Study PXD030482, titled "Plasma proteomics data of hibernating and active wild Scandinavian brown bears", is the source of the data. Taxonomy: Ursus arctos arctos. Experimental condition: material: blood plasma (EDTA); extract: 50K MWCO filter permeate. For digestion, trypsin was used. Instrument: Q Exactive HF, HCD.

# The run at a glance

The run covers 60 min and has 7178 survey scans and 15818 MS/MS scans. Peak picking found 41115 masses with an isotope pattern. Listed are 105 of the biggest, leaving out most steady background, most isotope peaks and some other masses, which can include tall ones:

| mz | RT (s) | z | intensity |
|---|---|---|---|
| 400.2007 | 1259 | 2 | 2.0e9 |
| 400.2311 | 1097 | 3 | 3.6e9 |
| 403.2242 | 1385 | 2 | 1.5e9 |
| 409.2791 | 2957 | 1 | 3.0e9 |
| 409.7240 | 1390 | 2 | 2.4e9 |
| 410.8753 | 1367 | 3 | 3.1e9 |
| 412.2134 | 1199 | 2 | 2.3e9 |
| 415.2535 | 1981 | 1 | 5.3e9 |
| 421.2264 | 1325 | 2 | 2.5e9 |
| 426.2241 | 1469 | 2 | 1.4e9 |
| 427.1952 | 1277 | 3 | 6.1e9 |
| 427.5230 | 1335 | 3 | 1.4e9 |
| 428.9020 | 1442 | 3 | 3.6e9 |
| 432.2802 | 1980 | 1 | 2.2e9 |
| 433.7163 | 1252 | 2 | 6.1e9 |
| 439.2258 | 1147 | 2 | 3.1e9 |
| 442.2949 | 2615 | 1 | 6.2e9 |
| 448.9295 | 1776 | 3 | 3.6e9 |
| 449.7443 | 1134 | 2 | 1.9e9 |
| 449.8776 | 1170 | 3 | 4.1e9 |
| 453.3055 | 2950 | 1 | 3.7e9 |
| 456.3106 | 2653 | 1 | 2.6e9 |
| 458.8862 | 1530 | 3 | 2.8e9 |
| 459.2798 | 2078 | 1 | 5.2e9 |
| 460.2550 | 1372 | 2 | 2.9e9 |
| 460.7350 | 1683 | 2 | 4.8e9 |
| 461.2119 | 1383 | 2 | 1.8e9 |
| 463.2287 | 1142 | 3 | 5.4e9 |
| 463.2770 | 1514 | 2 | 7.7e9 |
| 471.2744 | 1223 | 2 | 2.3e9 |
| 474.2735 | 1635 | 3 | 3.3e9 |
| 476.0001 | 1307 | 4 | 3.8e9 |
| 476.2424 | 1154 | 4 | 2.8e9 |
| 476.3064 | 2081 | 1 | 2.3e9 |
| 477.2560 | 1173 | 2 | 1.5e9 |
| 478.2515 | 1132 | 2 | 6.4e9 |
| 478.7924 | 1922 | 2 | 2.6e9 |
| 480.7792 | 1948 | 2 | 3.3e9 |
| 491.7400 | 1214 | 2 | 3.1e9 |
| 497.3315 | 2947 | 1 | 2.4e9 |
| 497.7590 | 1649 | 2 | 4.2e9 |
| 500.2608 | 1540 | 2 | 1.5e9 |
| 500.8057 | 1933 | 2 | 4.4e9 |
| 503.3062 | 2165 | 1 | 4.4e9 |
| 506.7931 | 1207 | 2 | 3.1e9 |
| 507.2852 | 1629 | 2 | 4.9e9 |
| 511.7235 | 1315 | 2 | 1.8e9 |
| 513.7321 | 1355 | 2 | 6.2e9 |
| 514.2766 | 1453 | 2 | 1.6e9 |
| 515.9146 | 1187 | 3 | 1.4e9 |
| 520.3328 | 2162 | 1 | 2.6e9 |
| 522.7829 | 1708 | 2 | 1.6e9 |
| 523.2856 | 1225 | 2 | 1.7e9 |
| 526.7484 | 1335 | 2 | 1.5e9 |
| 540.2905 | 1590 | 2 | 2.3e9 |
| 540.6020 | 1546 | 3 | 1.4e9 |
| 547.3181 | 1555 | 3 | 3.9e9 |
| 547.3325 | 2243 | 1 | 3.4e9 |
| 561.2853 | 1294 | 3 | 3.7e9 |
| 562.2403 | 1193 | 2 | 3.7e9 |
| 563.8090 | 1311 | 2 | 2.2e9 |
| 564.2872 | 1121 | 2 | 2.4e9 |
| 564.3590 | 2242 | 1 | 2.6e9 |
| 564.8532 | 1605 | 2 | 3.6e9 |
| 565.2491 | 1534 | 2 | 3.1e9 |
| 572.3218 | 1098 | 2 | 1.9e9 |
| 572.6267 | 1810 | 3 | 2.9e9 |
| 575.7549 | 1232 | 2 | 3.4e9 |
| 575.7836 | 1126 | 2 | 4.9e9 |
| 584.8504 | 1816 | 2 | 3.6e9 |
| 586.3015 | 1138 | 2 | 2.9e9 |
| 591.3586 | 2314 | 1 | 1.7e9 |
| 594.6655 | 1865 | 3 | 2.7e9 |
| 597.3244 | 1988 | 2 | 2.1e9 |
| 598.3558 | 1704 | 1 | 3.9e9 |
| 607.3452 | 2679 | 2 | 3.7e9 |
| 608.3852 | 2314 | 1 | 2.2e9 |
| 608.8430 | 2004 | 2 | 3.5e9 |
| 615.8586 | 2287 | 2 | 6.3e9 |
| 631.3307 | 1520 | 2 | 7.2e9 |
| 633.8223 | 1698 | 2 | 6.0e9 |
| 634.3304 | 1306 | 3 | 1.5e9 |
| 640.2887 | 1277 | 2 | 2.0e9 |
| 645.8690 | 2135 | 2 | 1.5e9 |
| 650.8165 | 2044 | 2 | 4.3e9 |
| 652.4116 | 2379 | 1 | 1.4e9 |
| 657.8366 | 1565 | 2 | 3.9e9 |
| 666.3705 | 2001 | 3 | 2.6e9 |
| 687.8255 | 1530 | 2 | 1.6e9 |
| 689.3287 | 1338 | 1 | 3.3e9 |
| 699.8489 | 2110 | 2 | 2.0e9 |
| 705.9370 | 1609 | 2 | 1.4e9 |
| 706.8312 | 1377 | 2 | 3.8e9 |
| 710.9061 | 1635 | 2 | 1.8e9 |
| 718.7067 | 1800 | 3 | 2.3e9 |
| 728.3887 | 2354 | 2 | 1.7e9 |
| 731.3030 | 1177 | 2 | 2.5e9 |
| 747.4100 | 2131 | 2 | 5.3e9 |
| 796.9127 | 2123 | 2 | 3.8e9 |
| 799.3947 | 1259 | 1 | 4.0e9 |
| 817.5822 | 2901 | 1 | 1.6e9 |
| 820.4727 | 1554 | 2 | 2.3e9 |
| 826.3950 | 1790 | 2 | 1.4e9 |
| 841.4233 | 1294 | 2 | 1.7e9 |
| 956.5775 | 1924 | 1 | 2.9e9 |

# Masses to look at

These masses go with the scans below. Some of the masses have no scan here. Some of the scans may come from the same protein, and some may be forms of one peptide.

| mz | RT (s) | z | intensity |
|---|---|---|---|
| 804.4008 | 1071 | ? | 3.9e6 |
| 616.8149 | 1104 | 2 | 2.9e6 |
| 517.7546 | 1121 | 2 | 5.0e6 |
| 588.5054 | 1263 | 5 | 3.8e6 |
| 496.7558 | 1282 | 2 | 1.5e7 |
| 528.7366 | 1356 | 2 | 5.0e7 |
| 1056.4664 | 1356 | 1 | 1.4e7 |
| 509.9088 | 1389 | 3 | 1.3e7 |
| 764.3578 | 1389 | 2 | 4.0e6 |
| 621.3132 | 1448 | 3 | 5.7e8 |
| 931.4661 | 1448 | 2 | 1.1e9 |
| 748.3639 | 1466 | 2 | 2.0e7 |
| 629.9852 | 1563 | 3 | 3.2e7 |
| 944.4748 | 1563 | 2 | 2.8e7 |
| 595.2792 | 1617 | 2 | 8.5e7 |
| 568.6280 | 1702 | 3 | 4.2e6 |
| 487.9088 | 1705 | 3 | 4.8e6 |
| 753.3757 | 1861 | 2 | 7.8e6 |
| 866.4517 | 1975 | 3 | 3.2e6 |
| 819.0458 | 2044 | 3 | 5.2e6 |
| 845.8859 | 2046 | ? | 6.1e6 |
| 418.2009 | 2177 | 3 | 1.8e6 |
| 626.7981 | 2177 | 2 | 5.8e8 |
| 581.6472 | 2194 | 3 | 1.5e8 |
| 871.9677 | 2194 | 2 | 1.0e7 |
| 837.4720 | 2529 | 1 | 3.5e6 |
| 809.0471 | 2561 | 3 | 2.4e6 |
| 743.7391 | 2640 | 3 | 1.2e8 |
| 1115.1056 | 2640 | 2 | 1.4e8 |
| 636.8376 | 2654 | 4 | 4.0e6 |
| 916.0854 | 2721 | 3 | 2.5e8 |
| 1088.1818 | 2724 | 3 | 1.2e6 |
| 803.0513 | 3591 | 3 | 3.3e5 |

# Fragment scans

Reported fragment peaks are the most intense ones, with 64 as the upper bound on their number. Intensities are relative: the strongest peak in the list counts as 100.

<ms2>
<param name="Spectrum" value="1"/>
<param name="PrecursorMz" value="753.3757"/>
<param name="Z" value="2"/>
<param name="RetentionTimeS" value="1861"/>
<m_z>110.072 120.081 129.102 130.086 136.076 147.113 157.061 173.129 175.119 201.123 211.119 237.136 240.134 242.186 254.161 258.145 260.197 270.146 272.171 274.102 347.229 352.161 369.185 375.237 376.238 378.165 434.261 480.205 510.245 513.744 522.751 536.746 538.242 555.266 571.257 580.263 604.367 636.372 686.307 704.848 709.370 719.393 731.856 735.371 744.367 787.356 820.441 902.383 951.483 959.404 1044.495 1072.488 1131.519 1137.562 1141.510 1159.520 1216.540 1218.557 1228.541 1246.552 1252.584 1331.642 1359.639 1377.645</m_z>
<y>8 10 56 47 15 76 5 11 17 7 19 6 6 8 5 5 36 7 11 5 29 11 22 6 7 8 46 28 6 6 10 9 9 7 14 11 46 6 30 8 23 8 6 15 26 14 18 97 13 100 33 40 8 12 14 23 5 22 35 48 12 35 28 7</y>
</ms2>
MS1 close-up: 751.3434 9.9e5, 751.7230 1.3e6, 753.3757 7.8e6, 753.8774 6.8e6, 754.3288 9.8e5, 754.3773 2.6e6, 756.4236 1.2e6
Putative peptide: [+26.0157]-ARDWMTDGISSLK
Probability: 90%
Peak assignments:
ion	m/z
y1	147.113
y2	260.197
y3	347.229
y4	434.261
y6	604.367
y7	719.393
y8	820.441
y9	951.483
y10	1137.562
y11	1252.584
y12^2	704.848
b2	254.161
b3	369.185
b4	555.266
b5	686.307
b6	787.356
b7	902.383
b8	959.404
b8^2	480.205
b9	1072.488
b9^2	536.746
b10	1159.520
b10^2	580.263
b11	1246.552
b12	1359.639
y1-H2O	129.102
y1-NH3	130.086
y2-H2O	242.186
b2-NH3	237.136
b3-NH3	352.161
b4-NH3	538.242
b10-H2O	1141.510
b10-H2O^2	571.257
b11-H2O	1228.541
a9	1044.495
a10	1131.519
a11	1218.557
a12	1331.642
precursor-H2O^2	744.367
internal IS-CO	173.129
internal IS	201.123
internal GIS-H2O	240.134
internal GIS	258.145
internal TDG	274.102

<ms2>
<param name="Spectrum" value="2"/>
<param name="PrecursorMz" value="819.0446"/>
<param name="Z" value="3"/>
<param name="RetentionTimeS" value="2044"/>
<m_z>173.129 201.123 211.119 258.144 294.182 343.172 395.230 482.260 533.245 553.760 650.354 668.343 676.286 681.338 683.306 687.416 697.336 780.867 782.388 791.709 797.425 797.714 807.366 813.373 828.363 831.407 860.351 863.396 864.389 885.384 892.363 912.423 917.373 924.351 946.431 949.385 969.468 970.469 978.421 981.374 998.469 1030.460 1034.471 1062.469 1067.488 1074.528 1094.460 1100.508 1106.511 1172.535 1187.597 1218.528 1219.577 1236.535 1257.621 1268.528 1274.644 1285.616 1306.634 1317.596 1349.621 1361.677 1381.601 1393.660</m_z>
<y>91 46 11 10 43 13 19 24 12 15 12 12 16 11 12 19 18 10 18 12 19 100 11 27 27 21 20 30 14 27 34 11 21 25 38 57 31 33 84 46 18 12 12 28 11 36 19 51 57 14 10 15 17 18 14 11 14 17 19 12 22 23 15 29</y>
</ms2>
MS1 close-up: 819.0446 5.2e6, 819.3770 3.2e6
Putative peptide: unknown

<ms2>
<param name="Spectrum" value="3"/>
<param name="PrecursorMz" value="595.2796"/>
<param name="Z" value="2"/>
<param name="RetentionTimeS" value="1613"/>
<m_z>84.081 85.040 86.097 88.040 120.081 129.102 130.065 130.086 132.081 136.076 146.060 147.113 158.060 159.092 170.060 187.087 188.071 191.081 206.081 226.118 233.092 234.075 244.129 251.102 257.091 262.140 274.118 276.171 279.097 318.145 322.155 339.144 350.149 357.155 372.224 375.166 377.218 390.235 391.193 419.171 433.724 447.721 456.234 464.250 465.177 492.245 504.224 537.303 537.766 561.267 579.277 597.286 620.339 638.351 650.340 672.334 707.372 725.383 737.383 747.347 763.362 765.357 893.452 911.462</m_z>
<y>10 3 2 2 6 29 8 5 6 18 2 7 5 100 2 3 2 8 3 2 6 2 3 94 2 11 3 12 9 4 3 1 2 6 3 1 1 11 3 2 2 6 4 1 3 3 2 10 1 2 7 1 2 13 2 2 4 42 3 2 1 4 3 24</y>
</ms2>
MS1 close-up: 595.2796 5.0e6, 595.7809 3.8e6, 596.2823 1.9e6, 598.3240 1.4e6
Putative peptide: DYWSTFKDK
Probability: 99%
Peak assignments:
ion	m/z
y1	147.113
y2	262.140
y3	390.235
y4	537.303
y5	638.351
y6	725.383
y7	911.462
y7^2	456.234
y8^2	537.766
b2	279.097
b3	465.177
y1-H2O	129.102
y1-NH3	130.086
y2-H2O	244.129
y3-H2O	372.224
y5-H2O	620.339
y6-H2O	707.372
y7-H2O	893.452
y7-NH3^2	447.721
a1	88.040
a2	251.102
internal WS	274.118
internal FK	276.171
internal YW-CO	322.155
internal YW	350.149
internal WST-H2O	357.155
internal WST	375.166
internal TFK	377.218
internal STFK	464.250
internal TFKD	492.245
immonium K-NH3	84.081
immonium F	120.081
immonium Y	136.076
immonium W	159.092

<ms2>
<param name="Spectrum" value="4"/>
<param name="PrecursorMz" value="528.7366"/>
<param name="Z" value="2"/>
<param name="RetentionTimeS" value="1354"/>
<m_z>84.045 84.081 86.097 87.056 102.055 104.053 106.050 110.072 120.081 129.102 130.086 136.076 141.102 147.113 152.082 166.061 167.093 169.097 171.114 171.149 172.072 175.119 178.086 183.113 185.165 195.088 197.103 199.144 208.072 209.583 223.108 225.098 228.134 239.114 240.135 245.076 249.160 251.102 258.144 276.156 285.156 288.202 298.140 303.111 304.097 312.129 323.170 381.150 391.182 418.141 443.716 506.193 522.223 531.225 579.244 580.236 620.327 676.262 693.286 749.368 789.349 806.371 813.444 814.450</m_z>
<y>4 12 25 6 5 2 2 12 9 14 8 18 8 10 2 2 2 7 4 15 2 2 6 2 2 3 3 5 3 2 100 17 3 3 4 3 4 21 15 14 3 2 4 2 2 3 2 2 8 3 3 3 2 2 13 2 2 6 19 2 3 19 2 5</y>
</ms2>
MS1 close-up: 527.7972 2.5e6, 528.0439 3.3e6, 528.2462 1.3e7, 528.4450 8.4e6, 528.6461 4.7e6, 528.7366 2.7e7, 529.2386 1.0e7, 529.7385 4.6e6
Putative peptide: SYLNGMDEK
Probability: 99%
Peak assignments:
ion	m/z
y1	147.113
y2	276.156
y3	391.182
y4	522.223
y5	579.244
y6	693.286
y7	806.371
b2	251.102
y1-H2O	129.102
y1-NH3	130.086
y2-H2O	258.144
y6-NH3	676.262
y7-NH3	789.349
a2	223.108
internal NG	172.072
internal LN	228.134
internal DE	245.076
internal LNG	285.156
internal NGM	303.111
internal GMD	304.097
internal NGMD	418.141
immonium E-H2O	84.045
immonium K-NH3	84.081
immonium L/I	86.097
immonium N	87.056
immonium E	102.055
immonium M	104.053
immonium Y	136.076

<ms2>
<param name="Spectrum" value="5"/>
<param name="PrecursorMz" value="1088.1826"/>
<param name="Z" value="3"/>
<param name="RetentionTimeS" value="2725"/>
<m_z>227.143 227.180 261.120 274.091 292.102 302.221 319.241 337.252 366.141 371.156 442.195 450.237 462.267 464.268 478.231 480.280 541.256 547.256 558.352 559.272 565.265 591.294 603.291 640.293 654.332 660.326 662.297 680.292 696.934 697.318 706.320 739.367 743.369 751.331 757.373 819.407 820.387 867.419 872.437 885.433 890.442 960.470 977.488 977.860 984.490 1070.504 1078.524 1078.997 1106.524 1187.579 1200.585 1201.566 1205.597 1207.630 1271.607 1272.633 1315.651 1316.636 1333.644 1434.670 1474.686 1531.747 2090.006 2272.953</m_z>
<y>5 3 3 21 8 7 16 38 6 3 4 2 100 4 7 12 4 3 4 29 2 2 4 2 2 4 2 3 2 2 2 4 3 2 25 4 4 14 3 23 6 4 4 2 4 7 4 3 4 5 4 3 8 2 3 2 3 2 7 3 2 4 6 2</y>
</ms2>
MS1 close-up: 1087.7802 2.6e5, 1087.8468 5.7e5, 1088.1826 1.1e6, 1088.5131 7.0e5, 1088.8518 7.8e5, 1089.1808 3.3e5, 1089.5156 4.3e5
Putative peptide: DYWSTFKDKFSGLWDLASEVQPTPASDAV selected as M+2
Probability: 90%
Peak assignments:
ion	m/z
y6	559.272
y7	660.326
y8	757.373
y9	885.433
y10	984.490
y12	1200.585
y13	1271.607
y20	2090.006
y6-H2O	541.256
y8-H2O	739.367
y9-H2O	867.419
internal PASD	371.156
internal PASDA	442.195
internal DKFS	478.231

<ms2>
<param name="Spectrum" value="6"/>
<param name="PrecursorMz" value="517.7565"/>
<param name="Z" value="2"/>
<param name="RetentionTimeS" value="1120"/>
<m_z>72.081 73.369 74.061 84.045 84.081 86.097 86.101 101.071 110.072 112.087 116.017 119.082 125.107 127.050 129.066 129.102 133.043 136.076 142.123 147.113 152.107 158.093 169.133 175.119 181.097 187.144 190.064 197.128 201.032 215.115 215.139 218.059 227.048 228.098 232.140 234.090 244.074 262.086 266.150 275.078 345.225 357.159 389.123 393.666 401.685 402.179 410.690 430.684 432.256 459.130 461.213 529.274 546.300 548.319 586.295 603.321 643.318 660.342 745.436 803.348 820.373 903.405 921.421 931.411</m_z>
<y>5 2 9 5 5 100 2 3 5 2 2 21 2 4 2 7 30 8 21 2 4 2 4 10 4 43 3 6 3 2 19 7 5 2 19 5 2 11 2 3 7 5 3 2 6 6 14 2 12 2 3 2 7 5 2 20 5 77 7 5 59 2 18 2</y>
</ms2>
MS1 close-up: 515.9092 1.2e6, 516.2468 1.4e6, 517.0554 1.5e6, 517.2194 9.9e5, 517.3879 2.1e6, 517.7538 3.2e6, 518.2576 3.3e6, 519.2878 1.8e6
Putative peptide: ITC[+57.0215]GGNSIGR
Probability: 99%
Peak assignments:
ion	m/z
y1	175.119
y2	232.140
y3	345.225
y4	432.256
y5	546.300
y6	603.321
y7	660.342
y8	820.373
y8^2	410.690
y9	921.421
y9^2	461.213
b2	215.139
y1-NH3	158.093
y2-NH3	215.115
y5-NH3	529.274
y6-NH3	586.295
y7-NH3	643.318
y8-NH3	803.348
y8-H2O^2	401.685
y8-NH3^2	402.179
y9-H2O	903.405
b2-H2O	197.128
b3-H2O	357.159
a2	187.144
internal C[+57.0215]G-CO	190.064
internal C[+57.0215]G	218.059
internal TC[+57.0215]-CO	234.090
internal TC[+57.0215]-H2O	244.074
internal TC[+57.0215]	262.086
internal C[+57.0215]GGN	389.123
immonium T	74.061
immonium L/I	86.097
immonium R-NH3	112.087
immonium C(cam)	133.043

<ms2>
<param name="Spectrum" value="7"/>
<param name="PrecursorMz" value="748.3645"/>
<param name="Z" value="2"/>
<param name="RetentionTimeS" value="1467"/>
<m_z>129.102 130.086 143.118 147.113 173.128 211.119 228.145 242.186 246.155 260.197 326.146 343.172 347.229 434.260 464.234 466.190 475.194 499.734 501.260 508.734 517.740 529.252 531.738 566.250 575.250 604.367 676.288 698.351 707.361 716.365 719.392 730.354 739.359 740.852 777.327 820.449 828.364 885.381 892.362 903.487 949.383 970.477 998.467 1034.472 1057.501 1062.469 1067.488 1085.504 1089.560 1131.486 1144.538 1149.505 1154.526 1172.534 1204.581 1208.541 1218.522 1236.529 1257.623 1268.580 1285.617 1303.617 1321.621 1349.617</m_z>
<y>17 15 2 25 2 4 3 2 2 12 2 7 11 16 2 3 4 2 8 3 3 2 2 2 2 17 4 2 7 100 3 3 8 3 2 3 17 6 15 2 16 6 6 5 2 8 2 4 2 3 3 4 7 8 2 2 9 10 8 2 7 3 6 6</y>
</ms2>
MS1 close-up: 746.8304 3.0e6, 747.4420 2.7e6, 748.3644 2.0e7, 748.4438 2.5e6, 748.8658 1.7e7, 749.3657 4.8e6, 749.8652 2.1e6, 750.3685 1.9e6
Relative to scan 1, the neutral mass is about 10.02 Da lighter. Recurring here: that scan's y1, y2, y3, y4, y6 and y7. Shifted by that mass, divided by the ion's charge: that scan's b5 to 676.288, b6 to 777.327, b7 to 892.362, b8 to 949.383, b8^2 to 475.194.
Putative peptide: ARDWM[+15.9949]TDGISSLK
Probability: 99%
Peak assignments:
ion	m/z
y1	147.113
y2	260.197
y3	347.229
y4	434.260
y6	604.367
y7	719.392
y11	1268.580
b2	228.145
b3	343.172
b4	529.252
b5	676.288
b6	777.327
b7	892.362
b8	949.383
b8^2	475.194
b9	1062.469
b9^2	531.738
b10	1149.505
b10^2	575.250
b11	1236.529
b12	1349.617
y1-H2O	129.102
y1-NH3	130.086
y2-H2O	242.186
y10-CH4SO	1089.560
y11-CH4SO	1204.581
b2-NH3	211.119
b3-NH3	326.146
b7-CH4SO	828.364
b8-CH4SO	885.381
b8-H2O^2	466.190
b9-CH4SO	998.467
b10-CH4SO	1085.504
b10-H2O	1131.486
b10-H2O^2	566.250
b11-CH4SO	1172.534
b11-H2O	1218.522
b12-CH4SO	1285.617
a4	501.260
a9	1034.472
a11	1208.541
a12	1321.621
precursor-CH4SO^2	716.365
precursor-H2O^2	739.359

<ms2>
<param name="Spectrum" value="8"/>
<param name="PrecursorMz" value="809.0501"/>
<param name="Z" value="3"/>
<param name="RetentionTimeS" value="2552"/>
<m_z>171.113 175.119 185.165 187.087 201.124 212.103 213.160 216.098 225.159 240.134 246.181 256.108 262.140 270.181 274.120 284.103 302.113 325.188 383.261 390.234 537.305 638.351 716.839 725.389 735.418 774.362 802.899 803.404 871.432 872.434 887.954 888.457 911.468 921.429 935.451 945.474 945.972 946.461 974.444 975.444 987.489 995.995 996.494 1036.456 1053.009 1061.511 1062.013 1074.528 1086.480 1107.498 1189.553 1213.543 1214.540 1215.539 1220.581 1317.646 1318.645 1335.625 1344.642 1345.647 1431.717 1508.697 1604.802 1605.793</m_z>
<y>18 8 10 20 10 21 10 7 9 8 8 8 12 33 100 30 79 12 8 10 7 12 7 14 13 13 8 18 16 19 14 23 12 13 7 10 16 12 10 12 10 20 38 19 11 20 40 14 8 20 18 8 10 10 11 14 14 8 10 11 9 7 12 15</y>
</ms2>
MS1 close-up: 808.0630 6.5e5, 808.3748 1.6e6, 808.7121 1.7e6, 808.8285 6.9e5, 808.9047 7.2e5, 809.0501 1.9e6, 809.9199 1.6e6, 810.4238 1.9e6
Putative peptide: DWMTDGISSLKDYWSTFKDK selected as M+2
Probability: 99%
Peak assignments:
ion	m/z
y2	262.140
y3	390.234
y4	537.305
y5	638.351
y6	725.389
y7	911.468
y8	1074.528
y9	1189.553
y10	1317.646
y13	1604.802
y13^2	802.899
y15^2	887.954
y16^2	945.474
y17^2	995.995
y18^2	1061.511
b2	302.113
y17-NH3^2	987.489
y18-NH3^2	1053.009
b2-H2O	284.103
a2	274.120
internal GI	171.113
internal IS	201.124
y13^2 13C	803.404
y15^2 13C	888.457
y16^2 13C	945.972
y17^2 13C	996.494
y18^2 13C	1062.013
y10 13C	1318.645
y13 13C	1605.793

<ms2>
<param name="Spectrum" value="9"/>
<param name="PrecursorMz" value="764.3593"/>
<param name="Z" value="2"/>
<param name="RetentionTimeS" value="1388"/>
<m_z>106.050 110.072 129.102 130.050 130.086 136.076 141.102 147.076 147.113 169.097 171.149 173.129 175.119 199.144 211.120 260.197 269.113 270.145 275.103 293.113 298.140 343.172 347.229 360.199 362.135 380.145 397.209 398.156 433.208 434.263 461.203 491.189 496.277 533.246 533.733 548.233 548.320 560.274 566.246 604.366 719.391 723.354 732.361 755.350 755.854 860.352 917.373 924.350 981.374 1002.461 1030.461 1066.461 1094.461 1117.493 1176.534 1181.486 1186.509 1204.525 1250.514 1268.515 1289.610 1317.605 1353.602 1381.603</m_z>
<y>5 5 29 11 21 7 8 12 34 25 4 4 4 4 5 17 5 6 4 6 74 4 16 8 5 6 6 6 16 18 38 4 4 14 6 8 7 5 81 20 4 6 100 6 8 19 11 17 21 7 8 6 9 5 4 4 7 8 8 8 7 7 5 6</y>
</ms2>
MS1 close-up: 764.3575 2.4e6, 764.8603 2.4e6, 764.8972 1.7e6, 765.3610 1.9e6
Relative to scan 7, this peptide measures about 31.99 Da heavier. The peaks in common include scan 7's b3, y1, y2, y3, y4, y6 and y7. Shifted by that mass, divided by the ion's charge: scan 7's b7 to 924.350, b8 to 981.374, b8^2 to 491.189, b9 to 1094.461, b10 to 1181.486.
Putative peptide: ARDW[+31.9898]M[+15.9949]TDGISSLK
Probability: 85%
Peak assignments:
ion	m/z
y1	147.113
y2	260.197
y3	347.229
y4	434.263
y6	604.366
y7	719.391
y7^2	360.199
b3	343.172
b7	924.350
b8	981.374
b8^2	491.189
b9	1094.461
b10	1181.486
b11	1268.515
b12	1381.603
y1-H2O	129.102
y1-NH3	130.086
b2-NH3	211.120
b7-CH4SO	860.352
b8-CH4SO	917.373
b9-CH4SO	1030.461
b10-CH4SO	1117.493
b11-CH4SO	1204.525
b11-H2O	1250.514
b12-CH4SO	1317.605
a9	1066.461
a12	1353.602
precursor-CH4SO^2	732.361
precursor-H2O^2	755.350
precursor-H2O^2 13C	755.854

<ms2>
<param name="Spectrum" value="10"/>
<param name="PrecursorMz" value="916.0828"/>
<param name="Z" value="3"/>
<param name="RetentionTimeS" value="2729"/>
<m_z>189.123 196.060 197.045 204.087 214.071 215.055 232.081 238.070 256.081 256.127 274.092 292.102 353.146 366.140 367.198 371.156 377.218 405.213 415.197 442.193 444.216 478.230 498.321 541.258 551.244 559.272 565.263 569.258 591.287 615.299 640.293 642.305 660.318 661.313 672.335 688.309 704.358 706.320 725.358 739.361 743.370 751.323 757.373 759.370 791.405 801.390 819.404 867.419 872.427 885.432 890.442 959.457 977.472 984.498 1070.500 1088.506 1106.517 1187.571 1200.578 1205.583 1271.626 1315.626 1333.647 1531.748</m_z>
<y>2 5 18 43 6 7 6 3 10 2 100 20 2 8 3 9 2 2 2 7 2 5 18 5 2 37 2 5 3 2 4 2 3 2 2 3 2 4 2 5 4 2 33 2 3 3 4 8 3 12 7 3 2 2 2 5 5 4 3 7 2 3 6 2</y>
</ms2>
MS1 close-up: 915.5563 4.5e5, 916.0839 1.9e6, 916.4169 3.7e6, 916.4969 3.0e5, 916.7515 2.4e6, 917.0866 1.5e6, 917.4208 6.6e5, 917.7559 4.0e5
Putative peptide: not identified

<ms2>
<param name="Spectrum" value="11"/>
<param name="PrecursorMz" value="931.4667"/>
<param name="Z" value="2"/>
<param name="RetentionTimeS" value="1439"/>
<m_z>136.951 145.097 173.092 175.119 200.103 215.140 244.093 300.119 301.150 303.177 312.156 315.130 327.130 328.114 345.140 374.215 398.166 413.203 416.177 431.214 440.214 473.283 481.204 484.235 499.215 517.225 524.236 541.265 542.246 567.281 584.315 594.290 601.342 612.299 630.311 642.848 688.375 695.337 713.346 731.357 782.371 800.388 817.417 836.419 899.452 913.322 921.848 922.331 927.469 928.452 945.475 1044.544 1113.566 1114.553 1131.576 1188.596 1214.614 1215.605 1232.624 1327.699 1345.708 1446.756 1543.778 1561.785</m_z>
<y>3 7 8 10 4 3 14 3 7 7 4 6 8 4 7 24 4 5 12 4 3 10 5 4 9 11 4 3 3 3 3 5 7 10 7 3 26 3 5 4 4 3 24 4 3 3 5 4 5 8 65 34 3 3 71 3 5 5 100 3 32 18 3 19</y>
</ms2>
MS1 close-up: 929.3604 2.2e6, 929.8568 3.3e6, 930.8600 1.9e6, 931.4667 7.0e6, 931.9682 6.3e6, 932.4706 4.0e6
Putative peptide: TAQDTLTSVQESQVAQR
Probability: 99%
Peak assignments:
ion	m/z
y1	175.119
y2	303.177
y3	374.215
y4	473.283
y5	601.342
y6	688.375
y7	817.417
y8	945.475
y9	1044.544
y10	1131.576
y11	1232.624
y12	1345.708
y13	1446.756
y14	1561.785
b2	173.092
b3	301.150
b4	416.177
b5	517.225
b6	630.311
b7	731.357
y5-NH3	584.315
y8-H2O	927.469
y8-NH3	928.452
y10-H2O	1113.566
y10-NH3	1114.553
y11-H2O	1214.614
y11-NH3	1215.605
y12-H2O	1327.699
y14-H2O	1543.778
y15-H2O^2	836.419
b4-H2O	398.166
b5-H2O	499.215
b6-H2O	612.299
b7-H2O	713.346
b9-H2O	899.452
a2	145.097
internal AQ	200.103
internal TL	215.140
internal QD	244.093
internal AQD	315.130
internal QDT-H2O	327.130
internal QDT	345.140
internal DTLT	431.214

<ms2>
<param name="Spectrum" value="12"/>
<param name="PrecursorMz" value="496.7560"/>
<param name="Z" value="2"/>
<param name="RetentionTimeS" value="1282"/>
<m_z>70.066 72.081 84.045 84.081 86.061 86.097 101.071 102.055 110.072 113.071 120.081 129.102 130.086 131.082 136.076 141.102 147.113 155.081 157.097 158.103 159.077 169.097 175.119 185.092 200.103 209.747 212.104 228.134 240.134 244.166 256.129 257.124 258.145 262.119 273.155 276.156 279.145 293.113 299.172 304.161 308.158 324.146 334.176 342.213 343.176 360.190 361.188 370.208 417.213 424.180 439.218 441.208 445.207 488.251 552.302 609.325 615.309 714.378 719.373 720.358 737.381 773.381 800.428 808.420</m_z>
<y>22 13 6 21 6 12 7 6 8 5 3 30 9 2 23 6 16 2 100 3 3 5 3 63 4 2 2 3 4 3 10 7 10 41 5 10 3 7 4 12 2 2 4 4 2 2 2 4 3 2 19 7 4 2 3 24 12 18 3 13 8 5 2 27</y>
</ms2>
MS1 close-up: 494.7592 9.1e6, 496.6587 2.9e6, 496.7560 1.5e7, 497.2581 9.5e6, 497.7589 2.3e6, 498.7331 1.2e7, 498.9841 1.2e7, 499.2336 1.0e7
Putative peptide: [+26.0157]-SAAQGLYEK
Probability: 80%
Peak assignments:
ion	m/z
y1	147.113
y2	276.156
y3	439.218
y4	552.302
y5	609.325
y6	737.381
y7	808.420
b2	185.092
b3	256.129
b5	441.208
y1-H2O	129.102
y1-NH3	130.086
y2-H2O	258.145
y6-H2O	719.373
y6-NH3	720.358
y6-H2O^2	360.190
b5-NH3	424.180
a1	86.061
a2	157.097
a3	228.134
internal AQ	200.103
internal AQG	257.124
internal YE	293.113
internal QGL	299.172
internal GLY	334.176
internal AQGL	370.208
immonium E-H2O	84.045
immonium K-NH3	84.081
immonium L/I	86.097
immonium Q	101.071
immonium E	102.055
immonium Y	136.076
a2 13C	158.103

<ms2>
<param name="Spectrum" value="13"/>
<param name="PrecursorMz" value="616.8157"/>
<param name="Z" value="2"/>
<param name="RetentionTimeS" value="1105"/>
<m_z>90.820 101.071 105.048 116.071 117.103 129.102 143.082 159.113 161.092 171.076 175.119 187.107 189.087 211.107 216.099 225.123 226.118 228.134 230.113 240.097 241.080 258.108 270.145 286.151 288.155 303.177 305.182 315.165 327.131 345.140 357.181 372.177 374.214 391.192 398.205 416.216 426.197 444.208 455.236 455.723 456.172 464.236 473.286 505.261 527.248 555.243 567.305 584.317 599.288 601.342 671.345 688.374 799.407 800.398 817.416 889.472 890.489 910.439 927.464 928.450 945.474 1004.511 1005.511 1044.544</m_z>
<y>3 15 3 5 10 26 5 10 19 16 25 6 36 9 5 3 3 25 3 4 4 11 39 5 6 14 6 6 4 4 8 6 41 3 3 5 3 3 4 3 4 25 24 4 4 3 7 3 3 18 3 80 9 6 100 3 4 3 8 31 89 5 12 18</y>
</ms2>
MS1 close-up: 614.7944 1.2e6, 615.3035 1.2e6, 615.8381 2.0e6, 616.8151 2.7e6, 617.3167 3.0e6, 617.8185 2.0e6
Relative to scan 11, this peptide measures about 629.30 Da lighter. The peaks in common include that scan's y2, y3, y4, y5, y6, y7, y8 and y9.
Putative peptide: TSVQESQVAQR
Probability: 99%
Peak assignments:
ion	m/z
y1	175.119
y2	303.177
y3	374.214
y4	473.286
y5	601.342
y6	688.374
y7	817.416
y8	945.474
y9	1044.544
b2	189.087
b3	288.155
b4	416.216
y2-NH3	286.151
y5-NH3	584.317
y6-NH3	671.345
y7-H2O	799.407
y8-H2O	927.464
y8-NH3	928.450
y8-H2O^2	464.236
b2-H2O	171.076
b3-H2O	270.145
b4-H2O	398.205
b5-H2O	527.248
a2	161.092
internal SV-CO	159.113
internal SV	187.107
internal SQ	216.099
internal VQ	228.134
internal QE-CO	230.113
internal QE-H2O	240.097
internal QE	258.108
internal SVQ	315.165
internal QES-H2O	327.131
internal QES	345.140
internal SVQE	444.208
immonium Q	101.071

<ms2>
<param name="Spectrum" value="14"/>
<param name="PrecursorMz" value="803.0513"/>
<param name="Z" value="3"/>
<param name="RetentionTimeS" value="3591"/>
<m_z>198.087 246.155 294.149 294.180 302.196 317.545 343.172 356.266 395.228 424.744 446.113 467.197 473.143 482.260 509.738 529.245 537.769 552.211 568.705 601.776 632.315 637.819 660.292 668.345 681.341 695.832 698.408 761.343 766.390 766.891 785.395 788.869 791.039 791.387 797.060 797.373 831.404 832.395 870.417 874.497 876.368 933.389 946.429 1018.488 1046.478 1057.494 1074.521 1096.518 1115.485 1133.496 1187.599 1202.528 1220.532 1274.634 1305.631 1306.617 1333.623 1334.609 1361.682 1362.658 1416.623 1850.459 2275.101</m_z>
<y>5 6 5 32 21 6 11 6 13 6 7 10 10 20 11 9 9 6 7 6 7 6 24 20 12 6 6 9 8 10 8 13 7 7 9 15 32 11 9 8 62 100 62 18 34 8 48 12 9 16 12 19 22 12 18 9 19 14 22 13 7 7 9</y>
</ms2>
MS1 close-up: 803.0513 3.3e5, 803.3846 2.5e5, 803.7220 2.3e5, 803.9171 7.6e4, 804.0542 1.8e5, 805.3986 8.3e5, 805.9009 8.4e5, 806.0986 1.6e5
Putative peptide: ARDWMTDGISSLKDYWSTFK
Probability: 99%
Peak assignments:
ion	m/z
y2	294.180
y3	395.228
y4	482.260
y5	668.345
y6	831.404
y7	946.429
y8	1074.521
y8^2	537.769
y9	1187.599
y10	1274.634
y10^2	637.819
y11	1361.682
y11^2	681.341
y13^2	766.390
b3	343.172
b4	529.245
b5	660.292
b6	761.343
b7	876.368
b8	933.389
b8^2	467.197
b9	1046.478
b10	1133.496
b11	1220.532
b12	1333.623
b14^2	788.869
b15^2	870.417
b18^2	1057.494
b10-H2O	1115.485
b11-H2O	1202.528
b11-H2O^2	601.776
a12	1305.631
precursor-H2O^3	797.060
precursor-NH3^3	797.373
internal DYWS	552.211
y13^2 13C	766.891

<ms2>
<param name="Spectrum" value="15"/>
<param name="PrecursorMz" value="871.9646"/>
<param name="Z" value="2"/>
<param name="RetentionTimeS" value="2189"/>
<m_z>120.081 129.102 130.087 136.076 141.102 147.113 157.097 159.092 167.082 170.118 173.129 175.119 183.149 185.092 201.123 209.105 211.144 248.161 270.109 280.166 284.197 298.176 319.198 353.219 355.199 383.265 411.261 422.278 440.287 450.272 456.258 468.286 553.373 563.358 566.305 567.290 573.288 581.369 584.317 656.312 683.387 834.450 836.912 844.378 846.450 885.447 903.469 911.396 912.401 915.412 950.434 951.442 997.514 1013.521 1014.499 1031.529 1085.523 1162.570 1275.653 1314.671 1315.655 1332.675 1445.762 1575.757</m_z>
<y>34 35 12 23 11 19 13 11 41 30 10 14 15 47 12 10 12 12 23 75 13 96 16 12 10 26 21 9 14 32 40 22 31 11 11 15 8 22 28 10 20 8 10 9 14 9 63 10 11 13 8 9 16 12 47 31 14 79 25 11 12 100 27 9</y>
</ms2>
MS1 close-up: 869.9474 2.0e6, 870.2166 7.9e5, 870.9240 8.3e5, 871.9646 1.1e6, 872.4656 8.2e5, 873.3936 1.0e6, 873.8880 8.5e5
Putative peptide: PSLLGLMQGYVQHATK
Probability: 99%
Peak assignments:
ion	m/z
y1	147.113
y2	248.161
y3	319.198
y4	456.258
y5	584.317
y6	683.387
y7	846.450
y8	903.469
y9	1031.529
y10	1162.570
y11	1275.653
y12	1332.675
y13	1445.762
b2	185.092
b3	298.176
b4	411.261
b5	468.286
b6	581.369
y1-H2O	129.102
y1-NH3	130.087
y5-H2O	566.305
y5-NH3	567.290
y9-H2O	1013.521
y9-NH3	1014.499
y12-H2O	1314.671
y12-NH3	1315.655
b2-H2O	167.082
b3-H2O	280.166
b5-H2O	450.272
b6-H2O	563.358
a2	157.097
a4	383.265
a5	440.287
a6	553.373
internal SL-CO	173.129
internal SL	201.123
internal HA	209.105
internal LLG	284.197
immonium Y	136.076

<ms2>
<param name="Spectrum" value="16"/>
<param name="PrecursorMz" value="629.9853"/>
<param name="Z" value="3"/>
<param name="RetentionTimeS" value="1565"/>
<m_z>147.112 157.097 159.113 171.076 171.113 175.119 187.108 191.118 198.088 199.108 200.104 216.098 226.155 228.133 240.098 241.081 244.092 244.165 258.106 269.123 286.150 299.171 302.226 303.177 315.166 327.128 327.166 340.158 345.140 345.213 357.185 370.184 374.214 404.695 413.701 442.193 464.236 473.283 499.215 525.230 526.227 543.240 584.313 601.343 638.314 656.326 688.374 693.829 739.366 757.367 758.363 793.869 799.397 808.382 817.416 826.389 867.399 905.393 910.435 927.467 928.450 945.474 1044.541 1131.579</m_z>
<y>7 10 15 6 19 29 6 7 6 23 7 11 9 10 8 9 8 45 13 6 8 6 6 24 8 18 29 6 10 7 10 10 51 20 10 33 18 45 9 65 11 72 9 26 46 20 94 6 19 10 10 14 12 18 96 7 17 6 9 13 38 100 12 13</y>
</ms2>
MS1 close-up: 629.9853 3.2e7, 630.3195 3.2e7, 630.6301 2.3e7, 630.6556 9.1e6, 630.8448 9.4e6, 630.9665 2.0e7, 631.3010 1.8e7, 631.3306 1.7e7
Relative to scan 11, this peptide measures about 26.02 Da heavier. Recurring here: scan 11's y3, y4, y5, y6, y7, y8, y9 and y10. Shifted by that mass: scan 11's b2 to 199.108, b3 to 327.166, b4 to 442.193, b5 to 543.240, b6 to 656.326.
Putative peptide: [+26.0157]-TAQDTLTSVQESQVAQR
Probability: 90%
Peak assignments:
ion	m/z
y1	175.119
y2	303.177
y3	374.214
y4	473.283
y5	601.343
y6	688.374
y7	817.416
y8	945.474
y9	1044.541
y10	1131.579
b2	199.108
b3	327.166
b4	442.193
b5	543.240
b6	656.326
b7	757.367
y2-NH3	286.150
y3-NH3	357.185
y5-NH3	584.313
y8-H2O	927.467
y8-NH3	928.450
y8-H2O^2	464.236
b5-H2O	525.230
b6-H2O	638.314
b7-H2O	739.366
b8-H2O	826.389
a2	171.113
a3	299.171
internal SV-CO	159.113
internal SV	187.108
internal SQ-H2O	198.088
internal AQ	200.104
internal SQ	216.098
internal VQ	228.133
internal QE-H2O	240.098
internal QD	244.092
internal QE	258.106
internal SVQ	315.166
internal QDT-H2O	327.128
internal QDT	345.140

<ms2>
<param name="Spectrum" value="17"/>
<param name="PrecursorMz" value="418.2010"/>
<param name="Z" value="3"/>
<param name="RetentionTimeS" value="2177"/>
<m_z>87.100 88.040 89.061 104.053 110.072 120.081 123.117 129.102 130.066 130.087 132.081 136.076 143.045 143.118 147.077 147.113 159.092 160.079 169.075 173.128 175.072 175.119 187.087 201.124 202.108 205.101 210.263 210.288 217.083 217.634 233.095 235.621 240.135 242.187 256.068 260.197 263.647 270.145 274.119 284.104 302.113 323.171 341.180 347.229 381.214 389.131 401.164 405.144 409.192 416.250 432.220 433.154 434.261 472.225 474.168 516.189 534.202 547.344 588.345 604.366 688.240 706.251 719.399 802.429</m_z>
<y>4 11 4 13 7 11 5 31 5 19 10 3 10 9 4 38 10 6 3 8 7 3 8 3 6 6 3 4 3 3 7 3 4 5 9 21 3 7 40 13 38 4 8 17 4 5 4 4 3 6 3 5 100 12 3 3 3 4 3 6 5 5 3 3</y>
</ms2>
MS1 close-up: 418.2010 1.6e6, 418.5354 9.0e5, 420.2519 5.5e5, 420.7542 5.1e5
Against scan 7, this peptide measures about 243.13 Da lighter. The peaks in common include scan 7's y1, y2, y3, y4, y6 and y7. Moved by the same mass: that scan's b5 to 433.154 (b3 here), b6 to 534.202 (b4 here), b8 to 706.251 (b6 here).
Putative peptide: DWMTDGISSLK
Probability: 99%
Peak assignments:
ion	m/z
y1	147.113
y2	260.197
y3	347.229
y4	434.261
y4^2	217.634
y5	547.344
y6	604.366
y7	719.399
b2	302.113
b3	433.154
b4	534.202
b6	706.251
y1-H2O	129.102
y1-NH3	130.087
y2-H2O	242.187
y4-H2O	416.250
y8-H2O	802.429
b2-H2O	284.104
b4-H2O	516.189
b6-H2O	688.240
a1	88.040
a2	274.119
internal SS-CO	147.077
internal IS-CO	173.128
internal SS	175.072
internal IS	201.124
internal MT-CO	205.101
internal TD	217.083
internal MT	233.095
internal MTDG	405.144
immonium M	104.053
immonium W	159.092

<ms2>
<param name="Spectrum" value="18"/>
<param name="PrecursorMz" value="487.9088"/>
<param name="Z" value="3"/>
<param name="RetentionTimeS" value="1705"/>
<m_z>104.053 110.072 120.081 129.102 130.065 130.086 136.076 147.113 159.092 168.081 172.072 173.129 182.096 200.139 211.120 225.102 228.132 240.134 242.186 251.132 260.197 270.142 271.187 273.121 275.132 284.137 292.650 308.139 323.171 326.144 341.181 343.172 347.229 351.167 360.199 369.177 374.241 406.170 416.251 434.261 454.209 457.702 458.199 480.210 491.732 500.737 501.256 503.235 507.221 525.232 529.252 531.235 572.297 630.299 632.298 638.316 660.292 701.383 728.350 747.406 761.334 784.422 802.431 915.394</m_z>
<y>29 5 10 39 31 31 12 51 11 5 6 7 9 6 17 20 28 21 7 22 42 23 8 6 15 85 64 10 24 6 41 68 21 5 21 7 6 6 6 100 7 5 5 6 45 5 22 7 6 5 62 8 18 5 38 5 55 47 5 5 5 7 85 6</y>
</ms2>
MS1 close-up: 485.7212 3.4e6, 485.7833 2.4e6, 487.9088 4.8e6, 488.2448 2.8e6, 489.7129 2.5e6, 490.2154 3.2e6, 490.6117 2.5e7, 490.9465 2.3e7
Relative to scan 7, the neutral mass is about 34.01 Da lighter. Recurring here: that scan's b3, b4, y1, y2, y3 and y4.
Putative peptide: ARDWMTD[-18.0106]GISSLK
Probability: 85%
Peak assignments:
ion	m/z
y1	147.113
y2	260.197
y3	347.229
y4	434.261
y7	701.383
y8	802.431
b3	343.172
b4	529.252
b5	660.292
b6	761.334
y1-H2O	129.102
y1-NH3	130.086
y2-H2O	242.186
y4-H2O	416.251
y8-H2O	784.422
b2-NH3	211.120
b3-NH3	326.144
a4	501.256
a5	632.298
internal TD[-18.0106]GI	369.177
immonium M	104.053
immonium W	159.092

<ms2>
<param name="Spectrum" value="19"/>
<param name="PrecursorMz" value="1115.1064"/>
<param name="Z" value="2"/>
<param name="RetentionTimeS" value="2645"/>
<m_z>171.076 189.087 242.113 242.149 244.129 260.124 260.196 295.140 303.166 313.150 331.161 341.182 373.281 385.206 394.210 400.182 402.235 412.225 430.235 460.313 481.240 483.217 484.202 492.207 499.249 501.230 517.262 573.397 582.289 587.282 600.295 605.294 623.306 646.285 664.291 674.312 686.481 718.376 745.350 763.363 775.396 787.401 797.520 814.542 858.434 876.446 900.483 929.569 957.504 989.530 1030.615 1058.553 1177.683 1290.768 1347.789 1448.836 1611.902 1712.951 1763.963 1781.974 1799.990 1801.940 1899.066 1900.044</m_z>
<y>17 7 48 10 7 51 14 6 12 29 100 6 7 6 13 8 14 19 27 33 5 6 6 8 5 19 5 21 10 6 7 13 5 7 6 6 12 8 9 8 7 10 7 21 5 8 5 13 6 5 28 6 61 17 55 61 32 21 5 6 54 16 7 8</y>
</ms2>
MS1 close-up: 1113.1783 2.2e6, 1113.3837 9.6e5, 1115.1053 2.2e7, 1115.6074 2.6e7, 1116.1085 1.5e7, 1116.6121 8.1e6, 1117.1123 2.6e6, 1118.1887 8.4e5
Putative peptide: STAAVSTYTGIFTDQLLSILK
Probability: 99%
Peak assignments:
ion	m/z
y2	260.196
y3	373.281
y4	460.313
y5	573.397
y6	686.481
y7	814.542
y8	929.569
y9	1030.615
y10	1177.683
y11	1290.768
y12	1347.789
y13	1448.836
y14	1611.902
y15	1712.951
y16	1799.990
b2	189.087
b3	260.124
b4	331.161
b6	517.262
y7-NH3	797.520
y16-H2O	1781.974
b2-H2O	171.076
b3-H2O	242.113
b4-H2O	313.150
b6-H2O	499.249
b7-H2O	600.295
b8-H2O	763.363
a4	303.166
internal QL	242.149
internal TAA	244.129
internal FTDQ	492.207

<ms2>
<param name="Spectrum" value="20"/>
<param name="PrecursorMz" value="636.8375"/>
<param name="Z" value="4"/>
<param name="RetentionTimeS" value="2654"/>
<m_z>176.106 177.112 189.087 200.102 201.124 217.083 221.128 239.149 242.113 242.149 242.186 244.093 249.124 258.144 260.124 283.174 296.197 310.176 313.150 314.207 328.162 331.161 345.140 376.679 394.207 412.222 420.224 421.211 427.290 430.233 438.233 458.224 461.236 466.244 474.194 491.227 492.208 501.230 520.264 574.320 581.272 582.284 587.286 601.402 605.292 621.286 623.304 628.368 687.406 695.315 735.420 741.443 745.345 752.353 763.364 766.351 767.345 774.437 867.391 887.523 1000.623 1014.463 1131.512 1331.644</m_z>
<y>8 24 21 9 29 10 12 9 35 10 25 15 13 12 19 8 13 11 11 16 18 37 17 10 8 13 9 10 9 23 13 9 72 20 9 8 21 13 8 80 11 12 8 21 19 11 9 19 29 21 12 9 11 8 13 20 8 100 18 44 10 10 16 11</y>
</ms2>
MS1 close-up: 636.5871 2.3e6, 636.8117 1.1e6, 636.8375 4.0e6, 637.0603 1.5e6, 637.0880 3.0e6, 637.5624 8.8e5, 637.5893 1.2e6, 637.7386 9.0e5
Putative peptide: STAAVSTYTGIFTDQLLSILKGEQ selected as M+1
Probability: 90%
Peak assignments:
ion	m/z
y4	461.236
y5	574.320
y6	687.406
y7	774.437
y8	887.523
b2	189.087
b3	260.124
b4	331.161
b5	430.233
b3-H2O	242.113
b4-H2O	313.150
b5-H2O	412.222
b8-H2O	763.364
internal LS	201.124
internal TD	217.083
internal FT-CO	221.128
internal QL	242.149
internal LK	242.186
internal DQ	244.093
internal FT	249.124
internal AVS	258.144
internal LLS-H2O	296.197
internal LLS	314.207
internal TDQ	345.140
internal LLSI	427.290
internal TDQL	458.224
internal FTDQ	492.208

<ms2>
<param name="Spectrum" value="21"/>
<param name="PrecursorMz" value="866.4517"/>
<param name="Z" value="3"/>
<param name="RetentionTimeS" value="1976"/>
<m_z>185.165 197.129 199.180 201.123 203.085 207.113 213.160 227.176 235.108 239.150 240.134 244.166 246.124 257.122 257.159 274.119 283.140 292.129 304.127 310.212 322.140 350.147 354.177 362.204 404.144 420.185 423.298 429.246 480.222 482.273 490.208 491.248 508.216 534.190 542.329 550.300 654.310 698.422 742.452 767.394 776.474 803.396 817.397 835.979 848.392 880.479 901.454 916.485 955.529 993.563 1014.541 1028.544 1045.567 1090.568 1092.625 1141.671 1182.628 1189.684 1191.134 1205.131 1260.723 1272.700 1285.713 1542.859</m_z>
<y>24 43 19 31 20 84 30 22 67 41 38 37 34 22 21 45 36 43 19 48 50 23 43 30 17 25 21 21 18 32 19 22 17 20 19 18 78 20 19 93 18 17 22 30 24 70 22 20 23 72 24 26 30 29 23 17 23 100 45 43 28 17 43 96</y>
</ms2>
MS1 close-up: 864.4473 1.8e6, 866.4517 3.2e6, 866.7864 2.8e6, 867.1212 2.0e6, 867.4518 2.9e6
Putative peptide: YASWYQQKPGQAPVLIIYE[+14.0157]NSK
Probability: 30%
Runners-up: YASWYQQKPGQAPVLIIYENSK[+14.0157] 25%
Peak assignments (first sequence):
ion	m/z
y4	491.248
y4^2	246.124
y5	654.310
y6	767.394
y7	880.479
y8	993.563
y9	1092.625
y10	1189.684
y11	1260.723
y14	1542.859
y15^2	835.979
y18^2	1045.567
b2	235.108
b3	322.140
b4	508.216
y17-NH3^2	955.529
b3-H2O	304.127
b4-H2O	490.208
a2	207.113
a4	480.222
internal VL-CO	185.165
internal PV	197.129
internal LI-CO	199.180
internal VL	213.160
internal LI	227.176
internal QQ	257.122
internal QK	257.159
internal SW	274.119
internal PGQ	283.140
internal YQ	292.129
internal PVL	310.212
internal WY	350.147
internal PGQA	354.177
internal PVLI	423.298
internal QQKP	482.273
internal PGQAPV	550.300

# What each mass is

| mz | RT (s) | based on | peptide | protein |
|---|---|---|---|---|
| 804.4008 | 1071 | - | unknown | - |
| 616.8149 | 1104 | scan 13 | TSVQESQVAQR | APOC3 |
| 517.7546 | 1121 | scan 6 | ITC[+57.0215]GGNSIGR | Ig-like domain-containing protein (A0A452SX96) |
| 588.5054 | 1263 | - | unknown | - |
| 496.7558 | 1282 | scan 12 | [+26.0157]-SAAQGLYEK (uncertain) | APOC2, if the peptide is right |
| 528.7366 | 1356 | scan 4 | SYLNGMDEK | APOC2 |
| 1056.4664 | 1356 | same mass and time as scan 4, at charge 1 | SYLNGMDEK | APOC2 |
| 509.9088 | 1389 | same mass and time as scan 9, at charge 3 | ARDW[+31.9898]M[+15.9949]TDGISSLK | APOC3 |
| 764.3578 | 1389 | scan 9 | ARDW[+31.9898]M[+15.9949]TDGISSLK | APOC3 |
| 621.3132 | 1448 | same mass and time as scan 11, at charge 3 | TAQDTLTSVQESQVAQR | APOC3 |
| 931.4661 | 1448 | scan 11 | TAQDTLTSVQESQVAQR | APOC3 |
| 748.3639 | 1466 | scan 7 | ARDWM[+15.9949]TDGISSLK | APOC3 |
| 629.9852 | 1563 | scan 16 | [+26.0157]-TAQDTLTSVQESQVAQR | APOC3 |
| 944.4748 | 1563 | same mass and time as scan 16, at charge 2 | [+26.0157]-TAQDTLTSVQESQVAQR | APOC3 |
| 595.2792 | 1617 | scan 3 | DYWSTFKDK | APOC3 |
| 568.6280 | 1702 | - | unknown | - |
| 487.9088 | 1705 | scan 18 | ARDWMTD[-18.0106]GISSLK | APOC3 |
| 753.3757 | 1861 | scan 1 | [+26.0157]-ARDWMTDGISSLK | APOC3 |
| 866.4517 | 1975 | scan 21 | YASWYQQKPGQAPVLIIYE[+14.0157]NSK (only a guess) | Ig-like domain-containing protein (A0A452SX96), if the peptide is right |
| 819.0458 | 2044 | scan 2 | unknown | - |
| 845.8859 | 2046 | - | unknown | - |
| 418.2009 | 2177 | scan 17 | DWMTDGISSLK | APOC3 |
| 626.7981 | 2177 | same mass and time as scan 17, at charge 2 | DWMTDGISSLK | APOC3 |
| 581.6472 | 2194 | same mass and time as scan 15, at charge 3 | PSLLGLMQGYVQHATK | APOC3 |
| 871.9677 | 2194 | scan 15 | PSLLGLMQGYVQHATK | APOC3 |
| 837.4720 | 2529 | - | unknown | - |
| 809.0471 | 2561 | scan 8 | DWMTDGISSLKDYWSTFKDK selected as M+2 | APOC3 |
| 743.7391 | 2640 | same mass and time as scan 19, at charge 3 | STAAVSTYTGIFTDQLLSILK | APOC2 |
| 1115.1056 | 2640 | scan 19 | STAAVSTYTGIFTDQLLSILK | APOC2 |
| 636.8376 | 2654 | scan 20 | STAAVSTYTGIFTDQLLSILKGEQ selected as M+1 | APOC2 |
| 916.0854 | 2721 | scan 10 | unknown | - |
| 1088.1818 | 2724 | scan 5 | DYWSTFKDKFSGLWDLASEVQPTPASDAV selected as M+2 | APOC3 |
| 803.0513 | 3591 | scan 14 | ARDWMTDGISSLKDYWSTFK | APOC3 |

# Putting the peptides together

- Scans 1, 3, 5, 7, 8, 9, 11, 13, 14, 15, 16, 17 and 18: 9 peptides of Apolipoprotein C-III (APOC3, A0A452S109, Ursus americanus). These scans cover residues 26-100 of its 100 residues.
- Scans 4, 19 and 20: 3 peptides of Apolipoprotein C-II (APOC2, A0A452QJS6, Ursus americanus). These scans cover residues 61-69 and 77-100 of its 100 residues. Scan 12 may belong here too.